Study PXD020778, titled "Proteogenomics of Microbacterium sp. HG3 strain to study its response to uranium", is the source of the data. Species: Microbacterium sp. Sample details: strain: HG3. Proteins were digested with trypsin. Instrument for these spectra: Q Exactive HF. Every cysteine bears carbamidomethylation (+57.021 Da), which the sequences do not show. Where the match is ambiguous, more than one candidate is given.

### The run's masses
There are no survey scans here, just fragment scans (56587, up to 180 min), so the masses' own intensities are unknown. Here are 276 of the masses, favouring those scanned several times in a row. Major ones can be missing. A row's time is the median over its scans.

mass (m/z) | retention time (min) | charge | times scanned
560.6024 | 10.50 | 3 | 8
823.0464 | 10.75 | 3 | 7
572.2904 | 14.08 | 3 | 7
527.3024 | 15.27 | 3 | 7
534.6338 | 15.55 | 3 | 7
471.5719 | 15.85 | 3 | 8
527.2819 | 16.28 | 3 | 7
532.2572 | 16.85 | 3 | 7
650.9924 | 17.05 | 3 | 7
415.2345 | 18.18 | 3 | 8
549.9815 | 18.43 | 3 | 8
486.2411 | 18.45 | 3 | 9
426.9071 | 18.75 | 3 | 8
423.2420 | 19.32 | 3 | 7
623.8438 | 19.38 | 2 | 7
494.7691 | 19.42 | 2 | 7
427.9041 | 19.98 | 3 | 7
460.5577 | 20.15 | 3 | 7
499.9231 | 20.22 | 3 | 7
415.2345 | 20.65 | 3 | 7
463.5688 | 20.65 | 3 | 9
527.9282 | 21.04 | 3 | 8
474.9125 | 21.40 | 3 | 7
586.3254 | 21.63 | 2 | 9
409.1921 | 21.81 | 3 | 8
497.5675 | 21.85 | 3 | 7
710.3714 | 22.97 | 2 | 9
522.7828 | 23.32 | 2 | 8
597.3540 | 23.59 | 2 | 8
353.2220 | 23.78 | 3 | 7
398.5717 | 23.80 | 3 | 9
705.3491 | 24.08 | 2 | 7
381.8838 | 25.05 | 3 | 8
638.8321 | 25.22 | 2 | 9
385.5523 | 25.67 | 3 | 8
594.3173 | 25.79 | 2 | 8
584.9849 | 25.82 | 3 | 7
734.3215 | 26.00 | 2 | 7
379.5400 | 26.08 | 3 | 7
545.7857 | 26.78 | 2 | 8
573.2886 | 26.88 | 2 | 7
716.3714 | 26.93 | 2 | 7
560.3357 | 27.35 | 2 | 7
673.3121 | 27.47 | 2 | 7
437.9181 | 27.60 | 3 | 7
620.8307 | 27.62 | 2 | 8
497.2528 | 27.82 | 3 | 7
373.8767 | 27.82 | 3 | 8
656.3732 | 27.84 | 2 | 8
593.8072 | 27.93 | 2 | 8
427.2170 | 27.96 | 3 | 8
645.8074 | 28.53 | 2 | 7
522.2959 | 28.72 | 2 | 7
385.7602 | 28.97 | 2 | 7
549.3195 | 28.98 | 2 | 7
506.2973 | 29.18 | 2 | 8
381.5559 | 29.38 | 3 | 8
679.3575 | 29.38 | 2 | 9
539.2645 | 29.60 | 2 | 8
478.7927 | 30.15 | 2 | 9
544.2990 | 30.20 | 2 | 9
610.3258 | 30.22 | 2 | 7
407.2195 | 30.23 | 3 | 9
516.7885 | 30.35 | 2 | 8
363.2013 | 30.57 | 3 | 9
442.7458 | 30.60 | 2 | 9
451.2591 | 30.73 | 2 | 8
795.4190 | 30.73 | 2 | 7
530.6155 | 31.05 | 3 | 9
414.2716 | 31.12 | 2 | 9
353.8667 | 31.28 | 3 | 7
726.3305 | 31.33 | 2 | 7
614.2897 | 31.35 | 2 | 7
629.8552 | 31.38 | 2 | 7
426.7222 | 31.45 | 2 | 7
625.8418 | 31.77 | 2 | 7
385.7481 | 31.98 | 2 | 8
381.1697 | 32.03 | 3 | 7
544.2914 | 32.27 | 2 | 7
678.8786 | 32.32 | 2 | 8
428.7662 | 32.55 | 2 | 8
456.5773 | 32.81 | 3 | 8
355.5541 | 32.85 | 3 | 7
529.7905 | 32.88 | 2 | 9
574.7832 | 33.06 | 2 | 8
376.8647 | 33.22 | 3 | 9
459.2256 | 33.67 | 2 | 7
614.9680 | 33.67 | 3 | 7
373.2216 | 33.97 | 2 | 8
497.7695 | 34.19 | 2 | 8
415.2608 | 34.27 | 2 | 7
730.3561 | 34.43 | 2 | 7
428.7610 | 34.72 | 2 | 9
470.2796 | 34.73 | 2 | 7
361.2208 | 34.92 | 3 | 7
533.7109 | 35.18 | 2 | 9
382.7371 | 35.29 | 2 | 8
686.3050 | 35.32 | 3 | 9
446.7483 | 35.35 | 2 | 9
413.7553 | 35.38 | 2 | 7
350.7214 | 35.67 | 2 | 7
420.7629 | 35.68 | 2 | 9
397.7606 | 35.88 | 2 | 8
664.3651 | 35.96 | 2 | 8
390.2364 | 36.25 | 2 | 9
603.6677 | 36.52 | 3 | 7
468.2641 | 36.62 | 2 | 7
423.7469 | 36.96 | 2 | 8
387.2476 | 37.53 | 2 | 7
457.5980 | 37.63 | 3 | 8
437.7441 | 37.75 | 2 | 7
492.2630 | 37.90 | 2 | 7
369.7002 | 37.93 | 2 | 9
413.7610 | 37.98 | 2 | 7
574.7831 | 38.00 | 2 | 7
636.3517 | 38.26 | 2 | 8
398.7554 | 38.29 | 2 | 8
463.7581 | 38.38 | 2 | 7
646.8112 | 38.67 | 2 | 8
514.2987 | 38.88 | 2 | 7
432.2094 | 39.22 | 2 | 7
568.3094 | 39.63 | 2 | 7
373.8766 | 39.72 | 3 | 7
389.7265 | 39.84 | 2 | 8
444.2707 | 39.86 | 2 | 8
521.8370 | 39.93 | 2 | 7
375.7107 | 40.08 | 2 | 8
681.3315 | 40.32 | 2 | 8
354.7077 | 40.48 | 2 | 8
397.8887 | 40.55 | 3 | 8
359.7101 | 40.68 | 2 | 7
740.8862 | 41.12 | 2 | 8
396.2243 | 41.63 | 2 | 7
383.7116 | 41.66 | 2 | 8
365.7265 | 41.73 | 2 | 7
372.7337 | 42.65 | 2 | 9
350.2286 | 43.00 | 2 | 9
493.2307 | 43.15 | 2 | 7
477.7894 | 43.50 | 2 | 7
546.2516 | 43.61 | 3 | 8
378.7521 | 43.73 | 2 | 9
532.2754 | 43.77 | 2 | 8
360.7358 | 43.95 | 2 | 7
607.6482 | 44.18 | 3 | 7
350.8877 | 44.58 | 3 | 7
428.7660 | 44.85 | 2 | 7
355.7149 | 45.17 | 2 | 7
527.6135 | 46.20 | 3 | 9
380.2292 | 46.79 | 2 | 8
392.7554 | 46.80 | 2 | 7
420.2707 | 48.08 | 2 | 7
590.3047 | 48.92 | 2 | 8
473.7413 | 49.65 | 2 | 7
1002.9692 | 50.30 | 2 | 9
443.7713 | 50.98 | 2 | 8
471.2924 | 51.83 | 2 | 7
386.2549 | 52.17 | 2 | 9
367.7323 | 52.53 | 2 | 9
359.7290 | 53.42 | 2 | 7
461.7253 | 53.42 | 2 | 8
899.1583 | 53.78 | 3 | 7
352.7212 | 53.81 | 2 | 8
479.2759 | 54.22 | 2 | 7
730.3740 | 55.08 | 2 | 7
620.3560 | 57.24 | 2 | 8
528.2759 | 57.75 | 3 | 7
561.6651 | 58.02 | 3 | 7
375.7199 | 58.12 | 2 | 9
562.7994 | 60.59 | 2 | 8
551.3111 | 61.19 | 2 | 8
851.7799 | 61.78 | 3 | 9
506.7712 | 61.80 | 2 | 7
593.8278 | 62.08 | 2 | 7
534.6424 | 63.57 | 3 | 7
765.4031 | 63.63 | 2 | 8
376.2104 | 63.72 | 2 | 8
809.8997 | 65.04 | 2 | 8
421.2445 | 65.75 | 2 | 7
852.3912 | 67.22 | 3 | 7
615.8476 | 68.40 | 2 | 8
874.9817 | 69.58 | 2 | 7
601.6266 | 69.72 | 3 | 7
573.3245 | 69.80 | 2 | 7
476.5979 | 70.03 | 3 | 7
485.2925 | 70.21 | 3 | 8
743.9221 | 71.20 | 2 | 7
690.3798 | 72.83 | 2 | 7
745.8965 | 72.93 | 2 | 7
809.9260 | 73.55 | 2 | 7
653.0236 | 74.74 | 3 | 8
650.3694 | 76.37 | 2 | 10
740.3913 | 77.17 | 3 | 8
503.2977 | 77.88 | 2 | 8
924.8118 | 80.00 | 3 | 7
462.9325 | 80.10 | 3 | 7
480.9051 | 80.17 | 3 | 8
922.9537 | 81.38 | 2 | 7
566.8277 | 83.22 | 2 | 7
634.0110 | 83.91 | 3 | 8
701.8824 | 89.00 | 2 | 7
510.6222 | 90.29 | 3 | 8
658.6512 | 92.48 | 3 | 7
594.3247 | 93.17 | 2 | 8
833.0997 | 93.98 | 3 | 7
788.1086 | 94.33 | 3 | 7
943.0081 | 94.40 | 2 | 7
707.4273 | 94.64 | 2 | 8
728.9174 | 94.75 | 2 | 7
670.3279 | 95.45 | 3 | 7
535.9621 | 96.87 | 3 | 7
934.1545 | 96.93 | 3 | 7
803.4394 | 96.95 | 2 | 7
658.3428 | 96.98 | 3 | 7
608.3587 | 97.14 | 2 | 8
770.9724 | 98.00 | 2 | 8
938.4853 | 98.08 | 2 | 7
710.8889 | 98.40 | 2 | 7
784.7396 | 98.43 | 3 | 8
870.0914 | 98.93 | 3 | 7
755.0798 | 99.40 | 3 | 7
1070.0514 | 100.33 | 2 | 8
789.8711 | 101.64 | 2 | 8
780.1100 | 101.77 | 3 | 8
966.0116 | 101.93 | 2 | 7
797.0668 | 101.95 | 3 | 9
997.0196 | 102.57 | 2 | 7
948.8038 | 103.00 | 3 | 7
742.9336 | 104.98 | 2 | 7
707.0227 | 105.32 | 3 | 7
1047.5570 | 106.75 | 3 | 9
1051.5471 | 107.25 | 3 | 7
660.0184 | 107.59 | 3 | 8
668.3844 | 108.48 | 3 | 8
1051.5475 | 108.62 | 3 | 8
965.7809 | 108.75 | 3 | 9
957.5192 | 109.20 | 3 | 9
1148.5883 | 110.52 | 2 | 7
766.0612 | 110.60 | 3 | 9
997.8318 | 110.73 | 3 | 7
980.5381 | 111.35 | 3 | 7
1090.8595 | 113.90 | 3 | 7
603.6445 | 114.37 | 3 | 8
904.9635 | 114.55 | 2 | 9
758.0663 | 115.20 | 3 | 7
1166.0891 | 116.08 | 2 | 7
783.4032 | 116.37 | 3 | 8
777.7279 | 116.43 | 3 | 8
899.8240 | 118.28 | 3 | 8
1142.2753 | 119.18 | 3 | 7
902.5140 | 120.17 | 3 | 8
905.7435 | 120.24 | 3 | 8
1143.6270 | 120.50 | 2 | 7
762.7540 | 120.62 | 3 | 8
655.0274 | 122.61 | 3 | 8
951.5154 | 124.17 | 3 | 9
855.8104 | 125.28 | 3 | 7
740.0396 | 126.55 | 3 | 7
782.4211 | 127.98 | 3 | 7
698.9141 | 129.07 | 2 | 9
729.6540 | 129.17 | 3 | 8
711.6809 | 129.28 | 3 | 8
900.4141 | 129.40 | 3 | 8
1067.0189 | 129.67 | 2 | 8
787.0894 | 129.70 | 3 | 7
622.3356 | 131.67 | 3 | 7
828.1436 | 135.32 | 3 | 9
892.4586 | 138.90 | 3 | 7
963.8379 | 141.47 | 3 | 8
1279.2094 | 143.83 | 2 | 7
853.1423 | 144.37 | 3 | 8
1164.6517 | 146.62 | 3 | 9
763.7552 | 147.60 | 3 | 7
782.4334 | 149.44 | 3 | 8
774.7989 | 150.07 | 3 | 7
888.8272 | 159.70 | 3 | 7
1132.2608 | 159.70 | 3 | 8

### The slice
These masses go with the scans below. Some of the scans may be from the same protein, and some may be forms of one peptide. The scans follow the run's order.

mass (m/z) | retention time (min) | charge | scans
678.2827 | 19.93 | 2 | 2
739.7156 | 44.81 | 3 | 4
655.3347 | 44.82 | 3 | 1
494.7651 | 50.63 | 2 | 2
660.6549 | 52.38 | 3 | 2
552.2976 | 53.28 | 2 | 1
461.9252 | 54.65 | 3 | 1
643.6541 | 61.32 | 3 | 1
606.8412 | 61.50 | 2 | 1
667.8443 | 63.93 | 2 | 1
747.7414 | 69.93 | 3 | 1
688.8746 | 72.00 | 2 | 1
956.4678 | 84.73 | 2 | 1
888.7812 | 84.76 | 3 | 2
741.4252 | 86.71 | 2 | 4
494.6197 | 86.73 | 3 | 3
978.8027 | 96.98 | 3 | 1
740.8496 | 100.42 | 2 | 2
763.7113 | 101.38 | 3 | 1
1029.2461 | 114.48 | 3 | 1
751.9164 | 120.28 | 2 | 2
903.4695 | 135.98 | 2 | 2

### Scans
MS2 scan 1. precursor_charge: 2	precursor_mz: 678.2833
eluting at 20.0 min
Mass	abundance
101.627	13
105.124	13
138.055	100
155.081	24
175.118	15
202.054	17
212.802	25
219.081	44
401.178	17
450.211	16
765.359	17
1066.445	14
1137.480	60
Annotated peaks:
  1137.480 y11
  219.081 b2
  155.081 b2-CH4SO
  765.359 y7
  450.211 y4
  175.118 y1
  1066.445 y10
Suggested sequence: AM[+15.9949]ADADSVEGSMR 90%

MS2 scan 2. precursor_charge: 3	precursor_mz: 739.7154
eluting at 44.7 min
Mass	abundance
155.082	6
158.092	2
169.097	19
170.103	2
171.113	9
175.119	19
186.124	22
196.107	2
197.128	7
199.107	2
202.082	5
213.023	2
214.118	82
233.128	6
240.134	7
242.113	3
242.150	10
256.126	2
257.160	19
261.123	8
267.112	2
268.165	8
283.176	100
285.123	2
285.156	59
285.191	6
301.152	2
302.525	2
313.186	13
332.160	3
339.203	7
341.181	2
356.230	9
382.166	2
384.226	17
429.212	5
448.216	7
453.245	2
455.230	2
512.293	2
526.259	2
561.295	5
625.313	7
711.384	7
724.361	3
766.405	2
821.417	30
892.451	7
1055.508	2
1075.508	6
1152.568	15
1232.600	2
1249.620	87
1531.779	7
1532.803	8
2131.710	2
Annotated peaks:
  283.176 internal PGK
  1249.620 y11
  214.118 b3
  285.156 b4
  821.417 y7
  186.124 a3
  169.097 internal AP
  175.119 y1
  257.160 a4
  384.226 b5
  1152.568 y10
  313.186 internal AAAV
  242.150 internal AAV
  356.230 a5
  171.113 internal AV
  261.123 internal PY
  448.216 y4
  892.451 y8
  1531.779 y14
  625.313 y11++
  233.128 internal PY-CO
  155.082 internal PG
  429.212 internal PPYA
  561.295 y5
  202.082 internal NS
  724.361 y6
  332.160 internal PYA
  196.107 b3-H2O
  256.126 internal TPG
  1055.508 y9
  766.405 y14++
  158.092 y1-NH3
  301.152 internal VNS
  1232.600 y11-NH3
  199.107 internal TP
  170.103 internal AP isotope
Suggested sequence: AAAAVNSTPGKPPYAPYISADR 99%

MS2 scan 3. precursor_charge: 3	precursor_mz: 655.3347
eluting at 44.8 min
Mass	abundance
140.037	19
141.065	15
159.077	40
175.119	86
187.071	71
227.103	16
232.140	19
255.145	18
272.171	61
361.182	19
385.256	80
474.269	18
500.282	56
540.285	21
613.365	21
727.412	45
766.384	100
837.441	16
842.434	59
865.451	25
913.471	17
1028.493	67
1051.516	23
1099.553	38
Annotated peaks:
  766.384 b7
  175.119 y1
  385.256 y3
  187.071 internal AD
  1028.493 y9
  272.171 y2
  842.434 y7
  500.282 y4
  727.412 y6
  159.077 b2
  865.451 b8
  1051.516 b10
  540.285 b5
  613.365 y5
  255.145 y2-NH3
  913.471 y8
  227.103 internal PE
  141.065 b2-H2O
Suggested sequence: TGPRQPEVADADNLDLPR 99%

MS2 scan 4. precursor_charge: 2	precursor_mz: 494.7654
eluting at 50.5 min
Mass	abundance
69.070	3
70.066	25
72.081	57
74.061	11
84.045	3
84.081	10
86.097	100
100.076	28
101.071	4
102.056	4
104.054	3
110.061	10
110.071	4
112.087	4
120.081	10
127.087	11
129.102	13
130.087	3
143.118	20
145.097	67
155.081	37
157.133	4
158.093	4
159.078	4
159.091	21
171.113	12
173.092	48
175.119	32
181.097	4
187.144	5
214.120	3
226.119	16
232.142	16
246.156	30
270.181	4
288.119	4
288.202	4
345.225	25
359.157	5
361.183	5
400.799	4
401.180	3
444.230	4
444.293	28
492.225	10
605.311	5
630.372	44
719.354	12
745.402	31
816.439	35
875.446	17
Annotated peaks:
  86.097 imm. L/I
  145.097 a2
  72.081 imm. V
  173.092 b2
  630.372 y5
  155.081 b2-H2O
  816.439 y7
  175.119 y1
  745.402 y6
  444.293 y4
  345.225 y3
  159.091 imm. W
  143.118 internal IG-CO
  226.119 b3-H2O
  232.142 y2
  171.113 internal IG
  74.061 imm. T
  359.157 b4
  158.093 y1-NH3
  288.119 internal TAD
  112.087 imm. R-NH3
  270.181 internal VIG
  401.180 internal DWV
Suggested sequence: ATADWVIGR 99%

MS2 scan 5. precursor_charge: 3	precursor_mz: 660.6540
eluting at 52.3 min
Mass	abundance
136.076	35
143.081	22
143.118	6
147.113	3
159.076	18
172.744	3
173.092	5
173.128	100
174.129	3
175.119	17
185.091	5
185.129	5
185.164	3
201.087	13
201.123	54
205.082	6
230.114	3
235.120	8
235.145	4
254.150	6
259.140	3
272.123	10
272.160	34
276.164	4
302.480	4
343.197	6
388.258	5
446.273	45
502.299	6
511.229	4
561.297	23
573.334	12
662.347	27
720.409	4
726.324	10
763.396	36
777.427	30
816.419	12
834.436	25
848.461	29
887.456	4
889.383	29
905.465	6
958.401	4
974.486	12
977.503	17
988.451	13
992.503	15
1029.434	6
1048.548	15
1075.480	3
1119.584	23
Annotated peaks:
  446.273 y4
  763.396 y7
  136.076 imm. Y
  889.383 b8
  662.347 y6
  834.436 y8
  561.297 y5
  143.081 internal AA
  159.076 internal GT
  175.119 y1
  992.503 y10
  988.451 b9
  816.419 y8-H2O
  974.486 y10-H2O
  726.324 b7
  235.120 internal PH
  905.465 y9
  173.092 internal AT
  511.229 internal PHFE
  887.456 y9-H2O
  276.164 y2
  1075.480 b10
  230.114 internal SAA
  259.140 y2-NH3
Suggested sequence: GGTPHFEYVSAATTDGLTR 99%
From: 6,7-dimethyl-8-ribityllumazine synthase (ribH, A0ACD4B305, Microbacterium maritypicum)
Looks chimeric with: SIAAEAGFANGALK, 2+, precursor 660.35. Ions: y1 147.113, b2 201.123, b3 272.160, b4 343.197, y4 388.258, y5 502.299, y6 573.334, y8 777.427, y9 848.461, y10 977.503, y11 1048.548, y12 1119.584

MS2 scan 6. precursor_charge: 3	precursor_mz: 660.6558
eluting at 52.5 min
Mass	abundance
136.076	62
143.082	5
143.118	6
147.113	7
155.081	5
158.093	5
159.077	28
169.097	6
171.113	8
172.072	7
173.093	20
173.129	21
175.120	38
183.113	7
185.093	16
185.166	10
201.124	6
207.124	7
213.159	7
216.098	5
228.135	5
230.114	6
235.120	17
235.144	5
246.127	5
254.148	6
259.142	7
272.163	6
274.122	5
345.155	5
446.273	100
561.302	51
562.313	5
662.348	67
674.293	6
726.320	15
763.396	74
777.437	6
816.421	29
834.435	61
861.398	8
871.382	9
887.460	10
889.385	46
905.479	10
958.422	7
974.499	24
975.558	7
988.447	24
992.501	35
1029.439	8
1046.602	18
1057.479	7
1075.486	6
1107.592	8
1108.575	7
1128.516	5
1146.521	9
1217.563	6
Same precursor as scan 5 and at about the same time. Recurring here: that scan's y1, y4, y5, y6, y7, y8, y9 and y10.
Annotated peaks:
  446.273 y4
  763.396 y7
  662.348 y6
  136.076 imm. Y
  834.435 y8
  561.302 y5
  889.385 b8
  175.120 y1
  992.501 y10
  816.421 y8-H2O
  159.077 internal GT
  988.447 b9
  974.499 y10-H2O
  173.093 internal AT
  235.120 internal PH
  726.320 b7
  905.479 y9
  887.460 y9-H2O
  871.382 b8-H2O
  1146.521 b11
  171.113 internal GL
  207.124 internal PH-CO
  259.142 y2-NH3
  1057.479 b10-H2O
  143.118 internal GL-CO
  1075.486 b10
  1217.563 b12
  230.114 internal SAA
  272.163 internal GLT
  674.293 internal PHFEY
  1128.516 b11-H2O
  143.082 internal AA
  216.098 b3
  158.093 y1-NH3
  155.081 internal AT-H2O
Suggested sequence: GGTPHFEYVSAATTDGLTR 99%
From: 6,7-dimethyl-8-ribityllumazine synthase (ribH, A0ACD4B305, Microbacterium maritypicum)

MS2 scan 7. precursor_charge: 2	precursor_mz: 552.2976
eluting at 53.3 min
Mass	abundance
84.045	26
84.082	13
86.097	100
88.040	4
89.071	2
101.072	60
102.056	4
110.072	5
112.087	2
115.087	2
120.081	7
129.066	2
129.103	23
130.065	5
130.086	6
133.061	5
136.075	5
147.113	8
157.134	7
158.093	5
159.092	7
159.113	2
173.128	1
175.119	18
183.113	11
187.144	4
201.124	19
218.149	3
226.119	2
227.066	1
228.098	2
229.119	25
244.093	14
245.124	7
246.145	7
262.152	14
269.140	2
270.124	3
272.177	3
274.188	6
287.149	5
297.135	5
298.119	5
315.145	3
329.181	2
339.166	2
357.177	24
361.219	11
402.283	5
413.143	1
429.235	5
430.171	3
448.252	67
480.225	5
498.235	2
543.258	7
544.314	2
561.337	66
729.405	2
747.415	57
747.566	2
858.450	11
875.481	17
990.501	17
Annotated peaks:
  86.097 imm. L/I
  448.252 y4
  561.337 y5
  101.072 imm. Q
  747.415 y6
  84.045 imm. Q-NH3
  229.119 b2
  357.177 b3
  201.124 a2
  175.119 y1
  875.481 y7
  990.501 y8
  262.152 y2
  244.093 internal DQ
  858.450 y7-NH3
  361.219 y3
  245.124 y2-NH3
  543.258 b4
  159.092 imm. W
  287.149 internal QW-CO
  158.093 y1-NH3
  429.235 y7-H2O++
  88.040 imm. D
  430.171 internal DQW
  315.145 internal QW
  329.181 a3
  112.087 imm. R-NH3
  729.405 y6-H2O
  339.166 b3-H2O
  544.314 y5-NH3
Suggested sequence: LDQWISVSR 99%
From: Anthranilate phosphoribosyltransferase (trpD1, A0A4Y4B3H3, Microbacterium maritypicum)

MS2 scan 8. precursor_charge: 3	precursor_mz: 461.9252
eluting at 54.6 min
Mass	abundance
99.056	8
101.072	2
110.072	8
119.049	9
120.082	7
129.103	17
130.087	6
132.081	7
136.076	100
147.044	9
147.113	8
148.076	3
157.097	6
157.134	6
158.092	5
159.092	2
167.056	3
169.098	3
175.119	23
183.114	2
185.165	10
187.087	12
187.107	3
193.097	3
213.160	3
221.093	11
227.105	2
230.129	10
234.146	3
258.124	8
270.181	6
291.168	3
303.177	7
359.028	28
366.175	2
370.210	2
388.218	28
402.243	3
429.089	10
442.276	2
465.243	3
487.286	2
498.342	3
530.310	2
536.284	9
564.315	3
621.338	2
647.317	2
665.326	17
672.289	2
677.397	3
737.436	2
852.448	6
Annotated peaks:
  136.076 imm. Y
  388.218 y4
  129.103 y1-H2O
  221.093 b2
  185.165 internal VL-CO
  147.113 y1
  110.072 imm. H
  130.087 y1-NH3
  852.448 y8
  270.181 internal GVL
  157.097 internal GV
  213.160 internal VL
  465.243 internal LVDH
  193.097 a2
  234.146 y2
  291.168 y3
  487.286 y5
  370.210 y4-H2O
  366.175 internal DHL
  737.436 y7
Suggested sequence: YGVLVDHLVPGSK 99%

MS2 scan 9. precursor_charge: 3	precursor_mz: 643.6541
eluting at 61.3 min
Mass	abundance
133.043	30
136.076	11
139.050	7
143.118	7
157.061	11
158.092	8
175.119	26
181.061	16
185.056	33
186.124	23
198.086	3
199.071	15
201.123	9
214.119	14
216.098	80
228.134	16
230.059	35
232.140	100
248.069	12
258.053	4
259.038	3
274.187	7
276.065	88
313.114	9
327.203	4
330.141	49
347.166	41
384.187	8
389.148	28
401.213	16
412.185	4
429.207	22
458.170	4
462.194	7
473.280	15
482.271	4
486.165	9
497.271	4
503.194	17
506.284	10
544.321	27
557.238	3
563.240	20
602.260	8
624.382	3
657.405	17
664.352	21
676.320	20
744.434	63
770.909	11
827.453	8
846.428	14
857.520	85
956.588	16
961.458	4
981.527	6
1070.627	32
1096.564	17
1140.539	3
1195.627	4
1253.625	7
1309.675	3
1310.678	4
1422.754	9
Annotated peaks:
  232.140 y2
  276.065 b2
  330.141 y3-NH3
  347.166 y3
  133.043 a1
  389.148 b3
  175.119 y1
  186.124 internal NV-CO
  664.352 y12++
  563.240 y5
  676.320 y6
  503.194 b4
  228.134 internal LN
  846.428 y8
  214.119 internal NV
  248.069 a2
  770.909 y14++
  486.165 b4-NH3
  827.453 y15++
  602.260 b5
  158.092 y1-NH3
  462.194 y4
  1253.625 b11
  482.271 internal PLRD
  961.458 y9
  327.203 internal LNV
  258.053 b2-H2O
  1310.678 y12-NH3
  1140.539 b10
  1309.675 y12-H2O
Suggested sequence: CDLNVPLRDGIITDDGR 99%
From: Phosphoglycerate kinase (pgk, A0AAD3X5J6, Microbacterium maritypicum)

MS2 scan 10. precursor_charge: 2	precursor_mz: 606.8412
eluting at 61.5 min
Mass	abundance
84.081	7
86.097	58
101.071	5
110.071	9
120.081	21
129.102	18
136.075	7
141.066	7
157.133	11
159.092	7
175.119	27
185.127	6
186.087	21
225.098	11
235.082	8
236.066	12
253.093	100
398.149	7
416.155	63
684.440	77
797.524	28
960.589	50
Annotated peaks:
  253.093 b2
  684.440 y6
  416.155 b3
  86.097 imm. L/I
  960.589 y8
  797.524 y7
  175.119 y1
  225.098 a2
  110.071 imm. H
  235.082 b2-H2O
  398.149 b3-H2O
  136.075 imm. Y
Suggested sequence: DHYLPLSVIR 90%
From: MerR family transcriptional regulator (NMQ05_07065, A0ACD4B9T0, Microbacterium maritypicum)

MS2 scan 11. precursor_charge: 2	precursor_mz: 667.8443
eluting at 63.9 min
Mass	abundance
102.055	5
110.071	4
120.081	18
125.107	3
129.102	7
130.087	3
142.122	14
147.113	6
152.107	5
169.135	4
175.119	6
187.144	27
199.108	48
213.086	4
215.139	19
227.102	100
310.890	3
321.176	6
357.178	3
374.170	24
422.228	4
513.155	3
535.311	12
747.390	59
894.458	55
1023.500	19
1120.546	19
Annotated peaks:
  227.102 internal PE
  747.390 y7
  894.458 y8
  199.108 internal TP
  187.144 a2
  374.170 internal PEF
  1120.546 y10
  1023.500 y9
  215.139 b2
  120.081 imm. F
  535.311 y5
  129.102 y1-H2O
  321.176 y3
  147.113 y1
  102.055 imm. E
  213.086 internal PD
  422.228 y4
  130.087 y1-NH3
Suggested sequence: LTPEFPDLTSSK 99%
From: MerR family transcriptional regulator (NMQ05_07065, A0ACD4B9T0, Microbacterium maritypicum)

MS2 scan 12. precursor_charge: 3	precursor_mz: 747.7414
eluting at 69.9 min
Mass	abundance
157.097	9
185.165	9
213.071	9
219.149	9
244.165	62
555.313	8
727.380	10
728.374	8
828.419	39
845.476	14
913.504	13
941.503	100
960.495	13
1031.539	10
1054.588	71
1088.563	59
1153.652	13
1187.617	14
Annotated peaks:
  941.503 b9
  1054.588 b10
  244.165 y2
  1088.563 y12
  828.419 b8
  845.476 y9
  1187.617 y13
  960.495 y10
  913.504 a9
  1153.652 b11
  1031.539 y11
  727.380 b15++
  157.097 internal VG
Suggested sequence: LGRLDSEGLLVGADGGSLSTVPK 90%

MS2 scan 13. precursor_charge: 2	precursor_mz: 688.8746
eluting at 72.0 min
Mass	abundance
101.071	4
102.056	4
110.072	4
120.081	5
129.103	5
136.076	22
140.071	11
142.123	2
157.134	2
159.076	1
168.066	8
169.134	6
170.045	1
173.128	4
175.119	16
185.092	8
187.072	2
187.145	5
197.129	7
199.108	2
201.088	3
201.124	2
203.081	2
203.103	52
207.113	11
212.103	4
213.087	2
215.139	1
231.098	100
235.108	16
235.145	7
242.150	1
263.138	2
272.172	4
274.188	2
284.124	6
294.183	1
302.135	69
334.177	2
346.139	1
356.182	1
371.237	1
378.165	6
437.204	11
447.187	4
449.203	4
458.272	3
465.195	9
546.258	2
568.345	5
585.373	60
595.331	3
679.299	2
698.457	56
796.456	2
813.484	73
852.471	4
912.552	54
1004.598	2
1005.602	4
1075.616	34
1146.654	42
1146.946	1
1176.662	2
Annotated peaks:
  231.098 b2
  813.484 y7
  302.135 b3
  585.373 y5
  698.457 y6
  912.552 y8
  203.103 a2
  1146.654 y10
  1075.616 y9
  136.076 imm. Y
  175.119 y1
  235.108 internal AY
  437.204 a4
  207.113 internal AY-CO
  465.195 b4
  197.129 internal TI-H2O
  235.145 internal YV-CO
  378.165 internal YVD
  284.124 b3-H2O
  568.345 y5-NH3
  187.145 internal TI-CO
  102.056 imm. E
  449.203 internal AYVD
  447.187 b4-H2O
  201.088 internal EA
  274.188 y2
  213.087 b2-H2O
  796.456 y7-NH3
  199.108 internal PT
  679.299 b6
  263.138 internal YV
  334.177 internal AYV
  546.258 b5-H2O
  215.139 internal TI
Suggested sequence: TEAYVDIPTIVR 99%

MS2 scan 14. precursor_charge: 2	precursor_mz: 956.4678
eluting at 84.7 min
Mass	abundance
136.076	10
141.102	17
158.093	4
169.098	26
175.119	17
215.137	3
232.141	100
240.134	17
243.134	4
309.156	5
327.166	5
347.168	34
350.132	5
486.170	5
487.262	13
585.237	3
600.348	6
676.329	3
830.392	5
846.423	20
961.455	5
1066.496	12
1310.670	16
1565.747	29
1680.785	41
Relative to scan 9, this peptide measures about 17.02 Da lighter. The peaks in common include scan 9's y1, y2, y3, y6, y8 and y9. Shifted by that mass: scan 9's b4 to 486.170, b5 to 585.237.
Annotated peaks:
  232.141 y2
  1680.785 b15
  347.168 y3
  1565.747 b14
  846.423 y8
  175.119 y1
  1310.670 y12-NH3
  1066.496 b9
  486.170 b4
  961.455 y9
  158.093 y1-NH3
  585.237 b5
  676.329 y6
  215.137 internal IT
Suggested sequence: CDLN[-17.0265]VPLRDGIITDDGR 70%
From: Phosphoglycerate kinase (pgk, A0AAD3X5J6, Microbacterium maritypicum), if the peptide is right

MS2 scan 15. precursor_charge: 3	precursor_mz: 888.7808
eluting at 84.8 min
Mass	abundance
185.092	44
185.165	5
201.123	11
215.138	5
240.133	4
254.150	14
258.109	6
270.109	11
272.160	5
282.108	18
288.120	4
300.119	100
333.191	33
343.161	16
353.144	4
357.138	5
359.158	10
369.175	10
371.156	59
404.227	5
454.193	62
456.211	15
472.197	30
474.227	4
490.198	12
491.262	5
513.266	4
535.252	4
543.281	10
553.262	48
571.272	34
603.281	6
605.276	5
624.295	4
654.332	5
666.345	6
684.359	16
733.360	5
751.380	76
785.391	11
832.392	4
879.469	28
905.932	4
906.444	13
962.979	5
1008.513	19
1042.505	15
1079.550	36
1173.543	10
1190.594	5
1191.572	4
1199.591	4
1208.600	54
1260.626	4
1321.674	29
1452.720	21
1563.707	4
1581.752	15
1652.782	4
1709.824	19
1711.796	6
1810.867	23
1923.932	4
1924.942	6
Annotated peaks:
  300.119 internal PSD
  751.380 y6
  371.156 internal APSD
  1208.600 y10
  1079.550 y9
  571.272 internal PSDATV
  333.191 y2
  1321.674 y11
  879.469 y7
  1810.867 y16
  1452.720 y12
  1709.824 y15
  1008.513 y8
  282.108 internal PSD-H2O
  1581.752 y13
  254.150 internal ATV-H2O
  270.109 internal DAT-H2O
  359.158 internal TGAE
  258.109 internal GAE
  1924.942 y17 isotope
  733.360 y6-H2O
  654.332 y5
  491.262 y4
  404.227 y3
  1190.594 y10-H2O
  272.160 internal ATV
  905.932 y16++
  1923.932 y17
  288.120 internal DAT
  1191.572 y10-NH3
  474.227 y4-NH3
  624.295 b7-H2O
  1652.782 y14
Suggested sequence: VAPSDATVITGAEMIEAEKPYSAWK 95%

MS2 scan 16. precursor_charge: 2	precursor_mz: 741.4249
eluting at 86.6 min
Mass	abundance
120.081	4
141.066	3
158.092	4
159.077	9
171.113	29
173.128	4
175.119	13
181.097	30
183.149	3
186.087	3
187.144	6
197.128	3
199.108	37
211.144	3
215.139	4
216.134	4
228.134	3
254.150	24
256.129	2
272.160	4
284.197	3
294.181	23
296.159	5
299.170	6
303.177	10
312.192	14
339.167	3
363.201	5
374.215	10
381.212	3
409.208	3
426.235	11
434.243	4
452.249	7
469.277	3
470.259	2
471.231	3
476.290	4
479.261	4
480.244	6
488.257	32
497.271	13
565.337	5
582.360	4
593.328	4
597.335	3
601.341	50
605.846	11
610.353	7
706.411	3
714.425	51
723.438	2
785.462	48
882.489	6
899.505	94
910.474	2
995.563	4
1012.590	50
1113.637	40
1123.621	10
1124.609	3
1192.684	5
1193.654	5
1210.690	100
Annotated peaks:
  1210.690 y12
  899.505 y9
  714.425 y7
  1012.590 y10
  601.341 y6
  785.462 y8
  1113.637 y11
  199.108 internal PT
  488.257 y5
  181.097 internal PT-H2O
  171.113 internal PT-CO
  254.150 b3-H2O
  294.181 internal LPT-H2O
  312.192 internal LPT
  497.271 internal PTLNA
  175.119 y1
  426.235 internal PTLN
  605.846 y12++
  303.177 y3
  374.215 y4
  159.077 b2
  452.249 b5-H2O
  610.353 internal PTLNAL
  187.144 internal TL-CO
  299.170 internal LNA
  1193.654 y12-NH3
  1192.684 y12-H2O
  565.337 b6-H2O
  215.139 internal TL
  995.563 y10-NH3
  272.160 b3
  158.092 y1-NH3
  211.144 internal LP
  597.335 y12-NH3++
  471.231 y5-NH3
  228.134 internal LN
  183.149 internal LP-CO
  141.066 b2-H2O
  197.128 internal TL-H2O
  186.087 internal NA
  470.259 b5
Suggested sequence: ASLPTLNALINAGAR 99%
From: Phosphoglycerate kinase (pgk, A0AAD3X5J6, Microbacterium maritypicum)

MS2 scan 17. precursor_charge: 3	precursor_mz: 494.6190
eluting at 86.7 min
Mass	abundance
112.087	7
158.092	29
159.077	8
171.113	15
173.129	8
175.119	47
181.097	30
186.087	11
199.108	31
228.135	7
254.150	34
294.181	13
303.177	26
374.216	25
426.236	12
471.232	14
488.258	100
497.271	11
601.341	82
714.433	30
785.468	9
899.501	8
Same neutral mass as scan 16, at another charge and at about the same time. The peaks in common include scan 16's y1, y3, y4, y5, y6, y7, y8 and y9.
Annotated peaks:
  488.258 y5
  601.341 y6
  175.119 y1
  254.150 b3-H2O
  199.108 internal PT
  714.433 y7
  181.097 internal PT-H2O
  158.092 y1-NH3
  303.177 y3
  374.216 y4
  171.113 internal PT-CO
  471.232 y5-NH3
  426.236 internal PTLN
  497.271 internal PTLNA
  186.087 internal NA
  785.468 y8
  899.501 y9
  159.077 b2
  228.135 internal LN
  112.087 imm. R-NH3
Suggested sequence: ASLPTLNALINAGAR 99%
From: Phosphoglycerate kinase (pgk, A0AAD3X5J6, Microbacterium maritypicum)

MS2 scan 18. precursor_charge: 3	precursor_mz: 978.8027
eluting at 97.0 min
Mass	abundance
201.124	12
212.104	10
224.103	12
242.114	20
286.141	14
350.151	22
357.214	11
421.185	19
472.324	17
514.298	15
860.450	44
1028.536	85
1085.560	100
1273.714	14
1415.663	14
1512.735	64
Annotated peaks:
  1085.560 y11
  1028.536 y10
  1512.735 y15
  860.450 y8
  350.151 b2
  242.114 internal PGS
  421.185 b3
  472.324 y4
  1415.663 y14
  224.103 internal PGS-H2O
  212.104 internal GGP
Suggested sequence: YWAAQGGPVEQYAPGSWGPASADDLLAR isolated at M+1 65%; alternatively YWAAEGGPVEQYAPGSWGPASADDLLAR 25%
The evidence is split between these peptides.

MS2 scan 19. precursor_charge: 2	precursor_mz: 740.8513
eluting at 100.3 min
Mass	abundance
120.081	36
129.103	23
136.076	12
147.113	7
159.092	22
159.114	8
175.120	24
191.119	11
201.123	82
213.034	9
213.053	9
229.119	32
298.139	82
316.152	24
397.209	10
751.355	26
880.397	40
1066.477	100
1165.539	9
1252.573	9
Annotated peaks:
  1066.477 y8
  201.123 a2
  298.139 b3-H2O
  880.397 y7
  229.119 b2
  751.355 y6
  316.152 b3
  175.120 y1
  159.092 imm. W
  397.209 b4-H2O
  1252.573 y10
  1165.539 y9
Suggested sequence: DLSVWESTWAMR 99%
From: Anthranilate phosphoribosyltransferase (trpD1, A0A4Y4B3H3, Microbacterium maritypicum)

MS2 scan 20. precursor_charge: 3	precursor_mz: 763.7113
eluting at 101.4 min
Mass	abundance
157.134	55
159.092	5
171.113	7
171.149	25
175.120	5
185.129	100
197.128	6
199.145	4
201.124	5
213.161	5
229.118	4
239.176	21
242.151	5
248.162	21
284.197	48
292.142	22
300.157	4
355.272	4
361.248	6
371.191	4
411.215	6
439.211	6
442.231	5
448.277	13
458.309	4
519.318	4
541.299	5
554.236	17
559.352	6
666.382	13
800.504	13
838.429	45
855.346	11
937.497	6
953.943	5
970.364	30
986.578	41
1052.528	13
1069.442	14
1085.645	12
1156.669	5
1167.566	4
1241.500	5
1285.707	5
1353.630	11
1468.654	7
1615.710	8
Annotated peaks:
  185.129 b2
  157.134 a2
  284.197 b3
  838.429 y8
  171.149 internal VV-CO
  292.142 internal PGH
  248.162 y2
  554.236 internal PGHFD
  448.277 y4
  666.382 y6
  1052.528 y10
  1353.630 y12
  1615.710 y14
  171.113 internal AV
  1468.654 y13
  937.497 y9
  439.211 internal PGHF
  197.128 internal VP
  361.248 y3
  201.124 internal SL
  953.943 y17++
  159.092 imm. W
  1167.566 y11
  519.318 y5
  199.145 internal VV
Suggested sequence: LAVVPGHFDWDDVGDFASLTK 99%
From: Sugar phosphate nucleotidyltransferase (NMQ05_06225, A0ACD4B9V6, Microbacterium maritypicum)

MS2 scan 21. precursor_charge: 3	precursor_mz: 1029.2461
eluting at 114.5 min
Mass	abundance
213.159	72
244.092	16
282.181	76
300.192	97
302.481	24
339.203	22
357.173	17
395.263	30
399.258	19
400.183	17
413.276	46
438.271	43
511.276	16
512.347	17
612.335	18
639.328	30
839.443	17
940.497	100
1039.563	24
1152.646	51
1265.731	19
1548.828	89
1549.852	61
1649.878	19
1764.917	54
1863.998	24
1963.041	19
Annotated peaks:
  940.497 y8
  300.192 b3
  1548.828 y14
  282.181 b3-H2O
  213.159 b2
  1764.917 y16
  1152.646 y10
  413.276 b4
  639.328 y5
  395.263 b4-H2O
  1863.998 y17
  1039.563 y9
  1649.878 y15
  1265.731 y11
  1963.041 y18
  839.443 y7
  512.347 b5
  400.183 internal GVQD
  511.276 y4
  244.092 internal QD
Suggested sequence: VISLVGVQDIVVVDTPDALLVTTVQHAQR 99%
From: Sugar phosphate nucleotidyltransferase (NMQ05_06225, A0ACD4B9V6, Microbacterium maritypicum)

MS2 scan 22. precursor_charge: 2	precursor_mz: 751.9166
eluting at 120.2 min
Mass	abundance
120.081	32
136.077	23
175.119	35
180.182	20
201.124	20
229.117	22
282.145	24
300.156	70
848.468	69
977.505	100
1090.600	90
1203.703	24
Annotated peaks:
  977.505 y9
  1090.600 y10
  300.156 b3
  848.468 y8
  175.119 y1
  282.145 b3-H2O
  229.117 b2
  201.124 a2
Suggested sequence: EVALIESAMSALLR 90%
From: MerR family transcriptional regulator (NMQ05_07065, A0ACD4B9T0, Microbacterium maritypicum)

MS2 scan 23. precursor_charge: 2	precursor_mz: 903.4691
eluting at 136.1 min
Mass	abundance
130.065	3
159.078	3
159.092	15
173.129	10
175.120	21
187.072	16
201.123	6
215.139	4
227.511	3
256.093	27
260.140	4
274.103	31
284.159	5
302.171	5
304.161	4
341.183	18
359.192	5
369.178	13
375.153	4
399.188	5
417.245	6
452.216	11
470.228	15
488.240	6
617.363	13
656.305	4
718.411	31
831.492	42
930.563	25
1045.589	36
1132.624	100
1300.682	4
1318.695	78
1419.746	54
Annotated peaks:
  1132.624 y10
  1318.695 y11
  1419.746 y12
  831.492 y7
  1045.589 y9
  274.103 b3
  718.411 y6
  256.093 b3-H2O
  930.563 y8
  175.120 y1
  187.072 b2
  159.092 imm. W
  470.228 b5-H2O
  617.363 y5
  369.178 b4-H2O
  173.129 internal SL-CO
  417.245 y3
  201.123 internal SL
  488.240 b5
  302.171 internal SLT
  284.159 internal SLT-H2O
  656.305 b6-H2O
  1300.682 y11-H2O
  215.139 internal LT
  304.161 y2
  159.078 a2
Suggested sequence: ADSLTWSDVLTSLLER 99%
From: Anthranilate phosphoribosyltransferase (trpD1, A0A4Y4B3H3, Microbacterium maritypicum)

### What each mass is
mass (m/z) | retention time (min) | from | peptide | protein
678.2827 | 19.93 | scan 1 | AM[+15.9949]ADADSVEGSMR | -
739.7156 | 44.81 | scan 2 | AAAAVNSTPGKPPYAPYISADR | -
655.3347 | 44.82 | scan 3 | TGPRQPEVADADNLDLPR | -
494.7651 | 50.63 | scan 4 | ATADWVIGR | -
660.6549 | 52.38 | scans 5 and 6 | GGTPHFEYVSAATTDGLTR | ribH
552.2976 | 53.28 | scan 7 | LDQWISVSR | trpD1
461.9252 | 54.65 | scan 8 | YGVLVDHLVPGSK | -
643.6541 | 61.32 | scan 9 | CDLNVPLRDGIITDDGR | pgk
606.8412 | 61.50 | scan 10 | DHYLPLSVIR | MerR family transcriptional regulator (A0ACD4B9T0)
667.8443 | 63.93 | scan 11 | LTPEFPDLTSSK | MerR family transcriptional regulator (A0ACD4B9T0)
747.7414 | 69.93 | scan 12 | LGRLDSEGLLVGADGGSLSTVPK | -
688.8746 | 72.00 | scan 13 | TEAYVDIPTIVR | -
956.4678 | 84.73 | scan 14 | CDLN[-17.0265]VPLRDGIITDDGR (uncertain) | pgk, if the peptide is right
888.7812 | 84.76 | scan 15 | VAPSDATVITGAEMIEAEKPYSAWK | -
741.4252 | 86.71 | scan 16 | ASLPTLNALINAGAR | pgk
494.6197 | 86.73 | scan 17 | ASLPTLNALINAGAR | pgk
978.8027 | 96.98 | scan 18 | YWAAQGGPVEQYAPGSWGPASADDLLAR isolated at M+1 (uncertain) | -
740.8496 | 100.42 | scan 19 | DLSVWESTWAMR | trpD1
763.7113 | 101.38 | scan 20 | LAVVPGHFDWDDVGDFASLTK | Sugar phosphate nucleotidyltransferase (A0ACD4B9V6)
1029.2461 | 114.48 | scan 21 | VISLVGVQDIVVVDTPDALLVTTVQHAQR | Sugar phosphate nucleotidyltransferase (A0ACD4B9V6)
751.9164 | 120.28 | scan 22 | EVALIESAMSALLR | MerR family transcriptional regulator (A0ACD4B9T0)
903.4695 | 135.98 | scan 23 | ADSLTWSDVLTSLLER | trpD1

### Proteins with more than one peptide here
- Scans 7, 19 and 23: 3 peptides of Anthranilate phosphoribosyltransferase (trpD1, A0A4Y4B3H3, Microbacterium maritypicum). These scans cover residues 2-17, 19-30 and 341-349 of its 356 residues.
- Scans 9, 16 and 17: 2 peptides of Phosphoglycerate kinase (pgk, A0AAD3X5J6, Microbacterium maritypicum). These scans cover residues 21-37 and 40-54 of its 404 residues. Scan 14 may belong here too.
- Scans 10, 11 and 22: 3 peptides of MerR family transcriptional regulator (NMQ05_07065, A0ACD4B9T0, Microbacterium maritypicum). These scans cover residues 25-36, 75-84 and 177-190 of its 228 residues.
- Scans 20 and 21: 2 peptides of Sugar phosphate nucleotidyltransferase (NMQ05_06225, A0ACD4B9V6, Microbacterium maritypicum). These scans cover residues 271-291 and 326-354 of its 371 residues.